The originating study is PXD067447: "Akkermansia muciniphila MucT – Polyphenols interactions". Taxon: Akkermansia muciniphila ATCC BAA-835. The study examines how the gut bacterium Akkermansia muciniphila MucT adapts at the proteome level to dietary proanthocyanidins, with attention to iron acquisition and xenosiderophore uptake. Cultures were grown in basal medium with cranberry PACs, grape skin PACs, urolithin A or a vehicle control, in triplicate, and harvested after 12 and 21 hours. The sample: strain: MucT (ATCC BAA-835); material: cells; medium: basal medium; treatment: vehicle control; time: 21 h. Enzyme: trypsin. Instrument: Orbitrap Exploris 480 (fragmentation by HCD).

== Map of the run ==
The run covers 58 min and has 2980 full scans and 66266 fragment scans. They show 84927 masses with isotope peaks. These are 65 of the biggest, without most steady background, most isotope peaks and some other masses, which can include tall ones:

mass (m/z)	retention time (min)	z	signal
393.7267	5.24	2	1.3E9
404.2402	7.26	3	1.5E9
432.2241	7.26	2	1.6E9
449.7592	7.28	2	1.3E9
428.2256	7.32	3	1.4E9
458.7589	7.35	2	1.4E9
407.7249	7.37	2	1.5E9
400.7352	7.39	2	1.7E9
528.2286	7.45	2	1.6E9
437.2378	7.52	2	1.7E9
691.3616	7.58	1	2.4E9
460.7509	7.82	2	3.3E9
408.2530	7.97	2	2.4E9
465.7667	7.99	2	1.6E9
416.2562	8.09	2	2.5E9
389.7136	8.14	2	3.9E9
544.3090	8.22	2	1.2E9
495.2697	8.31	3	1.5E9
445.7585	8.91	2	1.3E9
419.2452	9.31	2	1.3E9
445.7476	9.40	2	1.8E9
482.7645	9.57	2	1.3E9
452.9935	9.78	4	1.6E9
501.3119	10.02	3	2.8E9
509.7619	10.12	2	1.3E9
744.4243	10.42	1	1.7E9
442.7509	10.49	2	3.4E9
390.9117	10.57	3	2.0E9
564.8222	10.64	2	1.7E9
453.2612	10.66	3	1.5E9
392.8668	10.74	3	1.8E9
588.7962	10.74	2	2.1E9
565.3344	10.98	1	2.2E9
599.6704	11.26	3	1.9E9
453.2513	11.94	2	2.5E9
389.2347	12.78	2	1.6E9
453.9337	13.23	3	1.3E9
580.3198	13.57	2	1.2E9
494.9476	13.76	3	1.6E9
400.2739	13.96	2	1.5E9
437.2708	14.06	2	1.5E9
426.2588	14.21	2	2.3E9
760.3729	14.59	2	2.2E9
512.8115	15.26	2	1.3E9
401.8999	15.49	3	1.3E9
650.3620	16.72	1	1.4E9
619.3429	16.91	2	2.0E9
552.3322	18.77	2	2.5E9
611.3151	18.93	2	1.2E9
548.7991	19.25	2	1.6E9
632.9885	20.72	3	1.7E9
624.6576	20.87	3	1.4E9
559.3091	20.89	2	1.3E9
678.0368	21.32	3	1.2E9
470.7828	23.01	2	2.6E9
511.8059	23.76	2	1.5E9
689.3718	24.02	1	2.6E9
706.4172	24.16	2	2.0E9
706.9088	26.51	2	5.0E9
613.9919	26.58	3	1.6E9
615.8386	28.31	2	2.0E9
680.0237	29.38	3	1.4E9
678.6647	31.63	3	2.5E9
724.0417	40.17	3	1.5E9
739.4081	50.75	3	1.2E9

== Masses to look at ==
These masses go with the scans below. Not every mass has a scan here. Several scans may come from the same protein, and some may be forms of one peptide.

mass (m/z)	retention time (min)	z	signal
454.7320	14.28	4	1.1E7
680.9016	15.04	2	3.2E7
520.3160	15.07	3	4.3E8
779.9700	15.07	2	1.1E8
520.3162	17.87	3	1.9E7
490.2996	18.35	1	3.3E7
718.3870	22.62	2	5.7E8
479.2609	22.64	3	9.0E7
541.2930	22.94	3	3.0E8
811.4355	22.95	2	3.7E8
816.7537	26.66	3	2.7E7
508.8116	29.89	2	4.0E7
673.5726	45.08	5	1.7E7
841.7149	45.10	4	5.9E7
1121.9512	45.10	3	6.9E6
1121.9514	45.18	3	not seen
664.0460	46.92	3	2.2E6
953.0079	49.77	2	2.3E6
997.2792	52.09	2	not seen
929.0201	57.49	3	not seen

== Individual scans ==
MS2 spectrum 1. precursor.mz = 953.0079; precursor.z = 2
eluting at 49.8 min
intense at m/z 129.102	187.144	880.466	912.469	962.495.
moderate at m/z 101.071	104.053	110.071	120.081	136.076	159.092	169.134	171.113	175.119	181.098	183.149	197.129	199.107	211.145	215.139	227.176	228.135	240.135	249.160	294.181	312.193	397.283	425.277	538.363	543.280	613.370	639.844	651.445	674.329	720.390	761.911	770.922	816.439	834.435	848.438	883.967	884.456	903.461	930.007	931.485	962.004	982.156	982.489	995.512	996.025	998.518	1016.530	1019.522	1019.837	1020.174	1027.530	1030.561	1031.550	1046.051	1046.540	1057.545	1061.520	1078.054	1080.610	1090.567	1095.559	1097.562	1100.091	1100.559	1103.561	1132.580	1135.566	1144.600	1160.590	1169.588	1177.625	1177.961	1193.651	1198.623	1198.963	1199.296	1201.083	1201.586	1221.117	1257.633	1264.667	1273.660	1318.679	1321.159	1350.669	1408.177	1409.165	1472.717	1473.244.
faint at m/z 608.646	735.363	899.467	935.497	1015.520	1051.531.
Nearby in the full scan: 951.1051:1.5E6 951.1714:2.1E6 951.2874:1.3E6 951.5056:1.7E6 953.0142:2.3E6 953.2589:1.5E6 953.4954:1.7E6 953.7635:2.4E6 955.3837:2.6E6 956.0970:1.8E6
Putative peptide: not identified

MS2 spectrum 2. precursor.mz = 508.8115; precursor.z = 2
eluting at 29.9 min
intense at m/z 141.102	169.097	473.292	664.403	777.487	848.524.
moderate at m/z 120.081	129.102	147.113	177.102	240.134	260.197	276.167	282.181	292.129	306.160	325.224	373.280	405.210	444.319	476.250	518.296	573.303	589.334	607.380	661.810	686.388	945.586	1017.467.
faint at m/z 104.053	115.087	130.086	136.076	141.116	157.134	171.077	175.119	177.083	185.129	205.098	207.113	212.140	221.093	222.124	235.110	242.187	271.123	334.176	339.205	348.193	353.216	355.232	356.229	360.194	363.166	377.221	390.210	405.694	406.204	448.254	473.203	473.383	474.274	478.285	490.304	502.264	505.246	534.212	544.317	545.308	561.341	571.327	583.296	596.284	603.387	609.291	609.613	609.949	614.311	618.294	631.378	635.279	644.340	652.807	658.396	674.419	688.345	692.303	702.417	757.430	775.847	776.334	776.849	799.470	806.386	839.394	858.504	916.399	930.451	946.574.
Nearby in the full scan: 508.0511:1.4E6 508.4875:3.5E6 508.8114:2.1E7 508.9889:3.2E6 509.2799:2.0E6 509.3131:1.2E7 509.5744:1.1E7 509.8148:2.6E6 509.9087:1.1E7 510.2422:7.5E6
Putative peptide: APALGYAILK
Certainty: confident, 99%
From: Uncharacterized protein (Amuc_1656, B2UM31)
Fragment ions:
* 129.102 = y1-H2O
* 130.086 = y1-NH3
* 136.076 = imm. Y
* 141.102 = a2
* 147.113 = y1
* 157.134 = int. AL-CO
* 169.097 = b2
* 185.129 = int. AL
* 207.113 = int. YA-CO
* 212.140 = a3
* 221.093 = int. GY
* 222.124 = b3-H2O
* 235.110 = int. YA
* 240.134 = b3
* 242.187 = y2-H2O
* 260.197 = y2
* 282.181 = int. PAL
* 292.129 = int. GYA
* 325.224 = a4
* 334.176 = int. LGY
* 339.205 = int. PALG
* 348.193 = int. YAI
* 353.216 = b4
* 373.280 = y3
* 405.210 = int. ALGY
* 444.319 = y4
* 473.292 = y9 2+
* 502.264 = int. PALGY
* 545.308 = a6
* 573.303 = b6
* 607.380 = y5
* 644.340 = b7
* 664.403 = y6
* 757.430 = b8
* 777.487 = y7
* 848.524 = y8
* 945.586 = y9

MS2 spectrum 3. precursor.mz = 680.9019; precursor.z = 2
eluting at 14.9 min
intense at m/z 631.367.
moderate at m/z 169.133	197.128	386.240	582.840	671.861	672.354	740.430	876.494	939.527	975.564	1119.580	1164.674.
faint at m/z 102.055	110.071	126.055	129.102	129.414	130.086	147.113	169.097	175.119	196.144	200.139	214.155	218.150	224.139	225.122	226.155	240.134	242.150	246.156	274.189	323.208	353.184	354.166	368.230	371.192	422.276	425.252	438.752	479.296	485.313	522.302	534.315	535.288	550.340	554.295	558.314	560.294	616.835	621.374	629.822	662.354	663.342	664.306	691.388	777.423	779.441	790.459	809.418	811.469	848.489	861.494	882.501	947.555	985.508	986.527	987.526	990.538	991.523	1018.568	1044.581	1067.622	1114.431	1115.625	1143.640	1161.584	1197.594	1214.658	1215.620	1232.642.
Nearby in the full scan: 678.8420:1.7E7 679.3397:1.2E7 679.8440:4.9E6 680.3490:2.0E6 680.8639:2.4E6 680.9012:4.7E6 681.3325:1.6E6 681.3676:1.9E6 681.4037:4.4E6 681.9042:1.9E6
Putative peptide: VPPKGAAPSAVPAAK
Certainty: confident, 99%
From: Uncharacterized protein (Amuc_1656, B2UM31)
Fragment ions:
* 129.102 = y1-H2O
* 130.086 = y1-NH3
* 147.113 = y1
* 169.097 = int. AP
* 169.133 = a2
* 197.128 = b2
* 200.139 = y2-H2O
* 218.150 = y2
* 226.155 = int. PK
* 240.134 = int. AAP
* 323.208 = int. PPK
* 368.230 = y4-H2O
* 386.240 = y4
* 422.276 = b4
* 425.252 = int. PKGAA
* 438.752 = b10 2+
* 479.296 = b5
* 485.313 = y5
* 522.302 = int. PPKGAA
* 534.315 = y12 2+
* 550.340 = b6
* 582.840 = y13 2+
* 621.374 = b7
* 631.367 = y14 2+
* 740.430 = y8
* 811.469 = y9
* 876.494 = b10
* 882.501 = y10
* 939.527 = y11
* 975.564 = b11
* 1067.622 = y12
* 1164.674 = y13

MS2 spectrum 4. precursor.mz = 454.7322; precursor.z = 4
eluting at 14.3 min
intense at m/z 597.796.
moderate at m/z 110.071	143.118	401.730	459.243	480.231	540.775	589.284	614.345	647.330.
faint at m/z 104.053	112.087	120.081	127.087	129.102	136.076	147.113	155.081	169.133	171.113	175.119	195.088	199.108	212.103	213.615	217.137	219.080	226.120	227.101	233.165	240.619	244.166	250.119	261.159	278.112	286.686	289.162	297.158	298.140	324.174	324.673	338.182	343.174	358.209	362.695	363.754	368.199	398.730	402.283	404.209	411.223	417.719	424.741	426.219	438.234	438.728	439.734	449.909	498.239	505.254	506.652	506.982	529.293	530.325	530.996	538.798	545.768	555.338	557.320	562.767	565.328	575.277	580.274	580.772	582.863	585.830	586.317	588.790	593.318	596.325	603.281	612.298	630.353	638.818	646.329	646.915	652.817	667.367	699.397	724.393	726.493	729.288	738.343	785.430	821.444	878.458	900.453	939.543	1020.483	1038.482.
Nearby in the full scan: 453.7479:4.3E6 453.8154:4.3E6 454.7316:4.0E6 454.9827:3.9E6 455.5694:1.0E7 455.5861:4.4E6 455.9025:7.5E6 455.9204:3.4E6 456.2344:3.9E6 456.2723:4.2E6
Putative peptide: RADHIVDMGPGAGIHGGR
Certainty: confident, 99%
From: UvrABC system protein A (Amuc_2176, B2UPV5)
Fragment ions:
* 104.053 = imm. M
* 110.071 = imm. H
* 112.087 = imm. R-NH3
* 175.119 = y1
* 212.103 = int. GPG
* 213.615 = y4 2+
* 226.120 = int. PGA
* 240.619 = b4 2+
* 289.162 = y3
* 297.158 = b5 2+
* 338.182 = b6-NH3 2+
* 343.174 = b3
* 362.695 = y8 2+
* 404.209 = b7 2+
* 411.223 = y9 2+
* 426.219 = y4
* 439.734 = y10 2+
* 480.231 = b4
* 498.239 = b9 2+
* 505.254 = y11 2+
* 562.767 = y12 2+
* 575.277 = b11 2+
* 593.318 = b5
* 596.325 = y6
* 612.298 = y13 2+
* 667.367 = y7
* 724.393 = y8
* 821.444 = y9
* 878.458 = y10

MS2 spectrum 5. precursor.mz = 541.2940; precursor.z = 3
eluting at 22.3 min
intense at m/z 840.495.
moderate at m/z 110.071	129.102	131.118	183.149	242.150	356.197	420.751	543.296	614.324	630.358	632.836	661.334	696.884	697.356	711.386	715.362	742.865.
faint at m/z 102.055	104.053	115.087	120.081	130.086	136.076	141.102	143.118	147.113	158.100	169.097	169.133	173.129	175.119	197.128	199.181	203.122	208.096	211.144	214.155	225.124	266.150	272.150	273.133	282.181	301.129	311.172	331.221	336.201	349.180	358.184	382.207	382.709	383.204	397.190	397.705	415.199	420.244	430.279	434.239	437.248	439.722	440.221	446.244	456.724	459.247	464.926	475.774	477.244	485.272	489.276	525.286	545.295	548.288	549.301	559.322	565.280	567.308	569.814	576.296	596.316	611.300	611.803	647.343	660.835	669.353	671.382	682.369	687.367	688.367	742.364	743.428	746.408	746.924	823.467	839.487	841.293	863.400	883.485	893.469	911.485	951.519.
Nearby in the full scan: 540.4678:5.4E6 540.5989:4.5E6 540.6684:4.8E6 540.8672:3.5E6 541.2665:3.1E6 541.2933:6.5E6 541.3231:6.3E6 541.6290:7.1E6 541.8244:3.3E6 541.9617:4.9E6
Putative peptide: KADGLETPVPAPPAMK
Certainty: probable, 90%
From: Uncharacterized protein (Amuc_1656, B2UM31)
Fragment ions:
* 102.055 = imm. E
* 104.053 = imm. M
* 129.102 = y1-H2O
* 130.086 = y1-NH3
* 147.113 = y1
* 266.150 = int. PAP
* 272.150 = y5 2+
* 349.180 = b7-H2O 2+
* 356.197 = y7 2+
* 358.184 = b7 2+
* 397.190 = int. PPAM
* 397.705 = b8-H2O 2+
* 434.239 = int. PAPPA
* 446.244 = y4
* 485.272 = b5
* 543.296 = y5
* 565.280 = int. PAPPAM
* 687.367 = a7
* 697.356 = b7-H2O
* 711.386 = y7
* 715.362 = b7
* 883.485 = a9
* 893.469 = b9-H2O
* 911.485 = b9
Likely interfering peptide: LQPIAEGVVR, 2+, precursor 541.32. Ions: y1 175.119, b2 242.150, y4 430.279, y5 559.322, y6 630.358, y8 840.495

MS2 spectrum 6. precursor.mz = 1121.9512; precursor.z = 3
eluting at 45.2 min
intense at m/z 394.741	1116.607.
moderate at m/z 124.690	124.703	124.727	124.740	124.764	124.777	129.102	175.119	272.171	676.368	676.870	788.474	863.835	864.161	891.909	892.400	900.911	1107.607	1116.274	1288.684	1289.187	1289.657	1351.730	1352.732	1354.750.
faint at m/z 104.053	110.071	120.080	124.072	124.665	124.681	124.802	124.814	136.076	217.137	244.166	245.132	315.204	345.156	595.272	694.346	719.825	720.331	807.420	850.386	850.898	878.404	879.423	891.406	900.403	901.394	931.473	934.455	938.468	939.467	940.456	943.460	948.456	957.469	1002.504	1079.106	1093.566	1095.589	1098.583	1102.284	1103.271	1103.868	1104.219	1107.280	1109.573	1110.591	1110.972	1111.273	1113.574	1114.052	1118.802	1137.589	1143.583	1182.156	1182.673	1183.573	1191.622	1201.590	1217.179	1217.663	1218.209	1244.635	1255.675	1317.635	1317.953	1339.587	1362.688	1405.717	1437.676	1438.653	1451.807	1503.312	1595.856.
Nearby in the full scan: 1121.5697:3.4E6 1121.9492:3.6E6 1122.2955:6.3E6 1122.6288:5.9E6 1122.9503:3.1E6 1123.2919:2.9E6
Putative peptide: MLVNTTDRAPALGYAILKNLAYADGLRVSTR
Certainty: probable, 90%
From: Uncharacterized protein (Amuc_1656, B2UM31)
Fragment ions:
* 104.053 = imm. M
* 136.076 = imm. Y
* 175.119 = y1
* 217.137 = a2
* 245.132 = b2
* 394.741 = y7 2+
* 788.474 = y7
* 931.473 = b8
* 1002.504 = b9
* 1116.274 = precursor-NH3 3+
* 1116.607 = precursor-NH3 3+ isotope
* 1137.589 = y10
* 1191.622 = y11-NH3
* 1217.179 = y23 2+
* 1288.684 = b24 2+
* 1352.732 = y25 2+

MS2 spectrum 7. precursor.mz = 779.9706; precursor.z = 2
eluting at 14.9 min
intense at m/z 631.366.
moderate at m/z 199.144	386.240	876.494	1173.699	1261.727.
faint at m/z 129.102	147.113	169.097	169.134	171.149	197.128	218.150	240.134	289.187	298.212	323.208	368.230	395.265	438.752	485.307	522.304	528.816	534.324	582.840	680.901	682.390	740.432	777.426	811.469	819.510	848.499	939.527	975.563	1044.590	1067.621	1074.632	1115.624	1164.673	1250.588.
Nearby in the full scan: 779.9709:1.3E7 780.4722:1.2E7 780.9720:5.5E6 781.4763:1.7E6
Against scan 3, the neutral mass is about 198.14 Da heavier. Recurring here: scan 3's y5, y8, y9, y11, y12, y13, y13 2+ and y14 2+. Moved by the same mass: that scan's b2 to 395.265 (b4 here), b7 to 819.510 (b9 here), b10 to 1074.632 (b12 here), b11 to 1173.699 (b13 here).
Putative peptide: VVVPPKGAAPSAVPAAK
Certainty: confident, 99%
From: Uncharacterized protein (Amuc_1656, B2UM31)
Fragment ions:
* 129.102 = y1-H2O
* 147.113 = y1
* 169.097 = int. AP
* 169.134 = int. VP-CO
* 171.149 = a2
* 197.128 = int. VP
* 199.144 = b2
* 218.150 = y2
* 240.134 = int. AAP
* 289.187 = y3
* 298.212 = b3
* 323.208 = int. PPK
* 368.230 = y4-H2O
* 386.240 = y4
* 395.265 = b4
* 485.307 = y5
* 522.304 = int. PPKGAA
* 528.816 = b12-H2O 2+
* 582.840 = y13 2+
* 631.366 = y14 2+
* 680.901 = y15 2+
* 740.432 = y8
* 811.469 = y9
* 819.510 = b9
* 939.527 = y11
* 1067.621 = y12
* 1074.632 = b12
* 1164.673 = y13
* 1173.699 = b13
* 1261.727 = y14

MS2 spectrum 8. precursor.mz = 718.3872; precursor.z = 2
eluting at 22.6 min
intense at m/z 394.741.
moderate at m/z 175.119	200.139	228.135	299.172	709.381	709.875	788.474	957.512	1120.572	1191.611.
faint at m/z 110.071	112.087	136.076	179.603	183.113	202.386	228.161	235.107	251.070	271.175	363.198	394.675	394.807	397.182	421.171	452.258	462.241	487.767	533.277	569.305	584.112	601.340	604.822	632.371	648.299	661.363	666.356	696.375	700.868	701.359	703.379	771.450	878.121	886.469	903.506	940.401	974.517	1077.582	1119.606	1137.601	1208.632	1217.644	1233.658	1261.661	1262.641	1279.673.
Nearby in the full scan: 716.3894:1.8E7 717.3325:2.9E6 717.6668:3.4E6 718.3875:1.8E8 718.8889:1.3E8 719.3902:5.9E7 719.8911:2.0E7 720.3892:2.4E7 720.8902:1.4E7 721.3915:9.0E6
Against scan 6, this peptide measures about 1928.07 Da lighter. The peaks in common include that scan's y1, y7, y7 2+ and y10.
Putative peptide: NLAYADGLRVSTR
Certainty: confident, 99%
From: Uncharacterized protein (Amuc_1656, B2UM31)
Fragment ions:
* 112.087 = imm. R-NH3
* 136.076 = imm. Y
* 175.119 = y1
* 200.139 = a2
* 228.135 = b2
* 235.107 = int. AY
* 271.175 = a3
* 299.172 = b3
* 363.198 = y3
* 394.741 = y7 2+
* 421.171 = int. AYAD
* 452.258 = y8 2+
* 462.241 = b4
* 487.767 = y9 2+
* 533.277 = b5
* 569.305 = y10 2+
* 601.340 = y5-NH3
* 604.822 = y11 2+
* 648.299 = b6
* 661.363 = y12 2+
* 709.381 = precursor-H2O 2+
* 709.875 = precursor-NH3 2+
* 771.450 = y7-NH3
* 788.474 = y7
* 886.469 = y8-NH3
* 903.506 = y8
* 957.512 = y9-NH3
* 974.517 = b9
* 1119.606 = y10-H2O
* 1120.572 = y10-NH3
* 1137.601 = y10
* 1191.611 = y11-NH3
* 1208.632 = y11
* 1233.658 = a12
* 1261.661 = b12

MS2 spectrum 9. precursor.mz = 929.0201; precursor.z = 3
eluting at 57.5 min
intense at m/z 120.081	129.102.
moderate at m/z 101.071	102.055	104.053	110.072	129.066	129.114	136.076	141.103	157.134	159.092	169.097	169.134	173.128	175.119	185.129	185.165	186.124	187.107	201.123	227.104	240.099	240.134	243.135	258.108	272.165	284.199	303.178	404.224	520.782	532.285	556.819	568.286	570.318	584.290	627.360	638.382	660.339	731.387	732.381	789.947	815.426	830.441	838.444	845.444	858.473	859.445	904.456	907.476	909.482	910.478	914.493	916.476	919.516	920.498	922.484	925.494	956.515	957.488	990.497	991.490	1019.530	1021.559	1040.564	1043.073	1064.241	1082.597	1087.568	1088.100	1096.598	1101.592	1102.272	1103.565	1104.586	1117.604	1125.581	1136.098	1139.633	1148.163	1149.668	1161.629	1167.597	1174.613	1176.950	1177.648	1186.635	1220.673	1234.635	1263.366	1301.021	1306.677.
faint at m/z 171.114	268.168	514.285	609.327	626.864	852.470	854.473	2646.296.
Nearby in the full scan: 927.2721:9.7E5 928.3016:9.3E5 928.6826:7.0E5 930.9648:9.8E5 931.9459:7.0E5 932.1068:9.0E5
Putative peptide: unassigned

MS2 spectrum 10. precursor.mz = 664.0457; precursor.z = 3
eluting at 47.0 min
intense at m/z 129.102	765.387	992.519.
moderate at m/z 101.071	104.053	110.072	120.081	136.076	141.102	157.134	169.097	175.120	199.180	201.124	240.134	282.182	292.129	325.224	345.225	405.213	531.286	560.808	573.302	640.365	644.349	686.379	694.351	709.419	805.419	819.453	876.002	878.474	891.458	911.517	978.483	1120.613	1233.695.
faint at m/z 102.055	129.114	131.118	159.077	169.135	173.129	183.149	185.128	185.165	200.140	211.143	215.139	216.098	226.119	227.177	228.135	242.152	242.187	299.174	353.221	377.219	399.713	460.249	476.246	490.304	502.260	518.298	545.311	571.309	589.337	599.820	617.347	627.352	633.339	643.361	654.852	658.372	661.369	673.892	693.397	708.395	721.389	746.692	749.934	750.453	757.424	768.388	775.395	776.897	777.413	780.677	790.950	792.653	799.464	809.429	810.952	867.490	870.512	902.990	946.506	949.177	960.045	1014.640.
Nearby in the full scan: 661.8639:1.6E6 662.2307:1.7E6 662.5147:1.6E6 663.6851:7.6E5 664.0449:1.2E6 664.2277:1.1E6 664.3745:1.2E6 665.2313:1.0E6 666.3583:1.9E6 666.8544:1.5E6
Against scan 2, the neutral mass is about 973.51 Da heavier. Recurring here: that scan's b2, b3, b4, b6, b7 and b8. Shifted by that mass, divided by the ion's charge: that scan's y1 to 1120.613 (y10 here), y2 to 1233.695 (y11 here), y9 2+ to 960.045 (y18 2+ here).
Putative peptide: APALGYAILKNLAYADGLR
Certainty: confident, 99%
From: Uncharacterized protein (Amuc_1656, B2UM31)
Fragment ions:
* 129.114 = imm. R
* 136.076 = imm. Y
* 141.102 = a2
* 157.134 = int. AL-CO
* 169.097 = b2
* 175.120 = y1
* 185.128 = int. AL
* 199.180 = int. IL-CO
* 200.140 = int. NL-CO
* 227.177 = int. IL
* 228.135 = int. NL
* 240.134 = b3
* 242.152 = int. ALG
* 242.187 = int. LK
* 282.182 = int. PAL
* 292.129 = int. GYA
* 299.174 = int. NLA
* 325.224 = a4
* 345.225 = y3
* 353.221 = b4
* 405.213 = int. ALGY
* 460.249 = y4
* 531.286 = y5
* 545.311 = a6
* 560.808 = y10 2+
* 573.302 = b6
* 617.347 = y11 2+
* 640.365 = b13-NH3 2+
* 644.349 = b7
* 658.372 = precursor-NH3 3+
* 673.892 = y12 2+
* 694.351 = y6
* 709.419 = y13 2+
* 757.424 = b8
* 765.387 = y7
* 790.950 = y14 2+
* 810.952 = y15-NH3 2+
* 819.453 = y15 2+
* 867.490 = y16-NH3 2+
* 870.512 = b9
* 876.002 = y16 2+
* 878.474 = y8
* 902.990 = y17-NH3 2+
* 911.517 = y17 2+
* 960.045 = y18 2+
* 992.519 = y9
* 1120.613 = y10
* 1233.695 = y11

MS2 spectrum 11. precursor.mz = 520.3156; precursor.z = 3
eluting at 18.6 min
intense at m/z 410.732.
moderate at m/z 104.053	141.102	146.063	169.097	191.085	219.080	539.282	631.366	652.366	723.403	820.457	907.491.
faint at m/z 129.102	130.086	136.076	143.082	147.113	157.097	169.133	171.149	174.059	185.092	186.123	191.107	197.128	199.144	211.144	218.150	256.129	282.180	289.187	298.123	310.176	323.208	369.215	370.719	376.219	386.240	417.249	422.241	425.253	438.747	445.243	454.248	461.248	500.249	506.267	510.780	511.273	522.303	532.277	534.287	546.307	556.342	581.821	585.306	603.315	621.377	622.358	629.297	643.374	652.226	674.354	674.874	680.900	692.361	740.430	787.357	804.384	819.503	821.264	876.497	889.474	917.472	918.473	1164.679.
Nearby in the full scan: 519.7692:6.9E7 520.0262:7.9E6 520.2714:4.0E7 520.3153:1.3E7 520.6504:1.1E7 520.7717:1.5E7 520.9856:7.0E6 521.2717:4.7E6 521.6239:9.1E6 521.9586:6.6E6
The same neutral mass as scan 7, at another charge, but 4 min later. Recurring here: that scan's y1, y2, y3, y4, y8, y13, y14 2+ and y15 2+.
Putative peptide: VVVPPKGAAPSAVPAAK
Certainty: confident, 99%
From: Uncharacterized protein (Amuc_1656, B2UM31)
Fragment ions:
* 129.102 = y1-H2O
* 130.086 = y1-NH3
* 147.113 = y1
* 171.149 = a2
* 199.144 = b2
* 218.150 = y2
* 256.129 = int. APS
* 289.187 = y3
* 323.208 = int. PPK
* 369.215 = y4-NH3
* 370.719 = y8 2+
* 386.240 = y4
* 425.253 = int. PKGAA
* 522.303 = int. PPKGAA
* 556.342 = y6
* 622.358 = y14-H2O 2+
* 631.366 = y14 2+
* 643.374 = y7
* 680.900 = y15 2+
* 723.403 = y8-NH3
* 740.430 = y8
* 819.503 = b9
* 1164.679 = y13

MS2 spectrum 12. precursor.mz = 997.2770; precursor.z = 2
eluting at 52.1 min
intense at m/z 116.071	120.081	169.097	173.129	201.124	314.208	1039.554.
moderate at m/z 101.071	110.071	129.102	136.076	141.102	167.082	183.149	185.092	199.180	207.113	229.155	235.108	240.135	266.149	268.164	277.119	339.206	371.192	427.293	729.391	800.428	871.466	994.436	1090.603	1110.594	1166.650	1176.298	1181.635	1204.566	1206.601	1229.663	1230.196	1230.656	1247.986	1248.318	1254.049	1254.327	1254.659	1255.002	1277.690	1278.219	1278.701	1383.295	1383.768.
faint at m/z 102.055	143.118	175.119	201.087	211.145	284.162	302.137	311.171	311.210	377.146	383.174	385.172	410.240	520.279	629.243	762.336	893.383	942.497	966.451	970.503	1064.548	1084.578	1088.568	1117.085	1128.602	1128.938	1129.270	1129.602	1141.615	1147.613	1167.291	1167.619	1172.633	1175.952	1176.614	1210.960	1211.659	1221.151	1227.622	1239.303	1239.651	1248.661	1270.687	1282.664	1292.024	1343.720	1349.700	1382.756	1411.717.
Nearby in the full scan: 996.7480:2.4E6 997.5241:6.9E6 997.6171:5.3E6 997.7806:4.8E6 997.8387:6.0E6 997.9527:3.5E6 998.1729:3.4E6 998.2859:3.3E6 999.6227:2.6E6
Putative peptide: no peptide assigned

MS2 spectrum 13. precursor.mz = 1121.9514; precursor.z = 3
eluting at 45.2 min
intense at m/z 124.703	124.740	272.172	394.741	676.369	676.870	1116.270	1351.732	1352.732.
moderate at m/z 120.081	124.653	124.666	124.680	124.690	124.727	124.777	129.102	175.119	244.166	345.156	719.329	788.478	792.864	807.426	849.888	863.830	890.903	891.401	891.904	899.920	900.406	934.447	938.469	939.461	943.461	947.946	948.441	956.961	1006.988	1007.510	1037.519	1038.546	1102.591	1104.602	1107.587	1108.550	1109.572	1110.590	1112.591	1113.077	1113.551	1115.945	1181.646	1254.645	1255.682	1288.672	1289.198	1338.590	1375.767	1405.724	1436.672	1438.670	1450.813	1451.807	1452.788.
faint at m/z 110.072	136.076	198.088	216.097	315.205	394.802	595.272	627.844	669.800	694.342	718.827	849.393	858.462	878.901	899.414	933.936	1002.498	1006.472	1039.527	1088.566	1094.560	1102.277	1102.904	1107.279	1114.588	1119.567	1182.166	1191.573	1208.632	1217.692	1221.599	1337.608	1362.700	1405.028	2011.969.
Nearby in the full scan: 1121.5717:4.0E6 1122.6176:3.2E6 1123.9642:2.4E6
The same precursor as scan 6 and at about the same time. Shared peaks include scan 6's b9, b24 2+, y1, y7, y7 2+ and y25 2+.
Putative peptide: MLVNTTDRAPALGYAILKNLAYADGLRVSTR
Certainty: possible, 60%
Alternatives: other - possible, 40%
From: Uncharacterized protein (Amuc_1656, B2UM31), if the peptide is right
Fragment ions:
* 136.076 = imm. Y
* 175.119 = y1
* 394.741 = y7 2+
* 788.478 = y7
* 1002.498 = b9
* 1115.945 = precursor-H2O 3+
* 1116.270 = precursor-NH3 3+
* 1181.646 = y22 2+
* 1208.632 = y11
* 1288.672 = b24 2+
* 1352.732 = y25 2+
* 1451.807 = b27 2+

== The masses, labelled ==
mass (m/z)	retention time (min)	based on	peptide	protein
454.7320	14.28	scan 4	RADHIVDMGPGAGIHGGR	UvrABC system protein A (B2UPV5)
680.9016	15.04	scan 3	VPPKGAAPSAVPAAK	Uncharacterized protein (B2UM31)
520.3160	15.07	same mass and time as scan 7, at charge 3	VVVPPKGAAPSAVPAAK	Uncharacterized protein (B2UM31)
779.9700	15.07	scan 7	VVVPPKGAAPSAVPAAK	Uncharacterized protein (B2UM31)
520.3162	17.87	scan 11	VVVPPKGAAPSAVPAAK	Uncharacterized protein (B2UM31)
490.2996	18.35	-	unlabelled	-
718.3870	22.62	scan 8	NLAYADGLRVSTR	Uncharacterized protein (B2UM31)
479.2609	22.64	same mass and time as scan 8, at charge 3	NLAYADGLRVSTR	Uncharacterized protein (B2UM31)
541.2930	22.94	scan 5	KADGLETPVPAPPAMK	Uncharacterized protein (B2UM31)
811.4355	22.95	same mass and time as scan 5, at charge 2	KADGLETPVPAPPAMK	Uncharacterized protein (B2UM31)
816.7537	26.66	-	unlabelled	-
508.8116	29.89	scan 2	APALGYAILK	Uncharacterized protein (B2UM31)
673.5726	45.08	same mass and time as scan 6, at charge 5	MLVNTTDRAPALGYAILKNLAYADGLRVSTR	Uncharacterized protein (B2UM31)
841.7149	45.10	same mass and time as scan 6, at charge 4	MLVNTTDRAPALGYAILKNLAYADGLRVSTR	Uncharacterized protein (B2UM31)
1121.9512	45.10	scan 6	MLVNTTDRAPALGYAILKNLAYADGLRVSTR	Uncharacterized protein (B2UM31)
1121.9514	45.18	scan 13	MLVNTTDRAPALGYAILKNLAYADGLRVSTR (uncertain)	Uncharacterized protein (B2UM31), if the peptide is right
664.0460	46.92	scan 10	APALGYAILKNLAYADGLR	Uncharacterized protein (B2UM31)
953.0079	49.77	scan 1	unlabelled	-
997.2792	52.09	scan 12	unlabelled	-
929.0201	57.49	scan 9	unlabelled	-

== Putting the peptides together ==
- Scans 2, 3, 5, 6, 7, 8, 10 and 11: 7 peptides of Uncharacterized protein (Amuc_1656, B2UM31). These scans cover residues 150-213 of its 263 residues. Scan 13 may belong here too.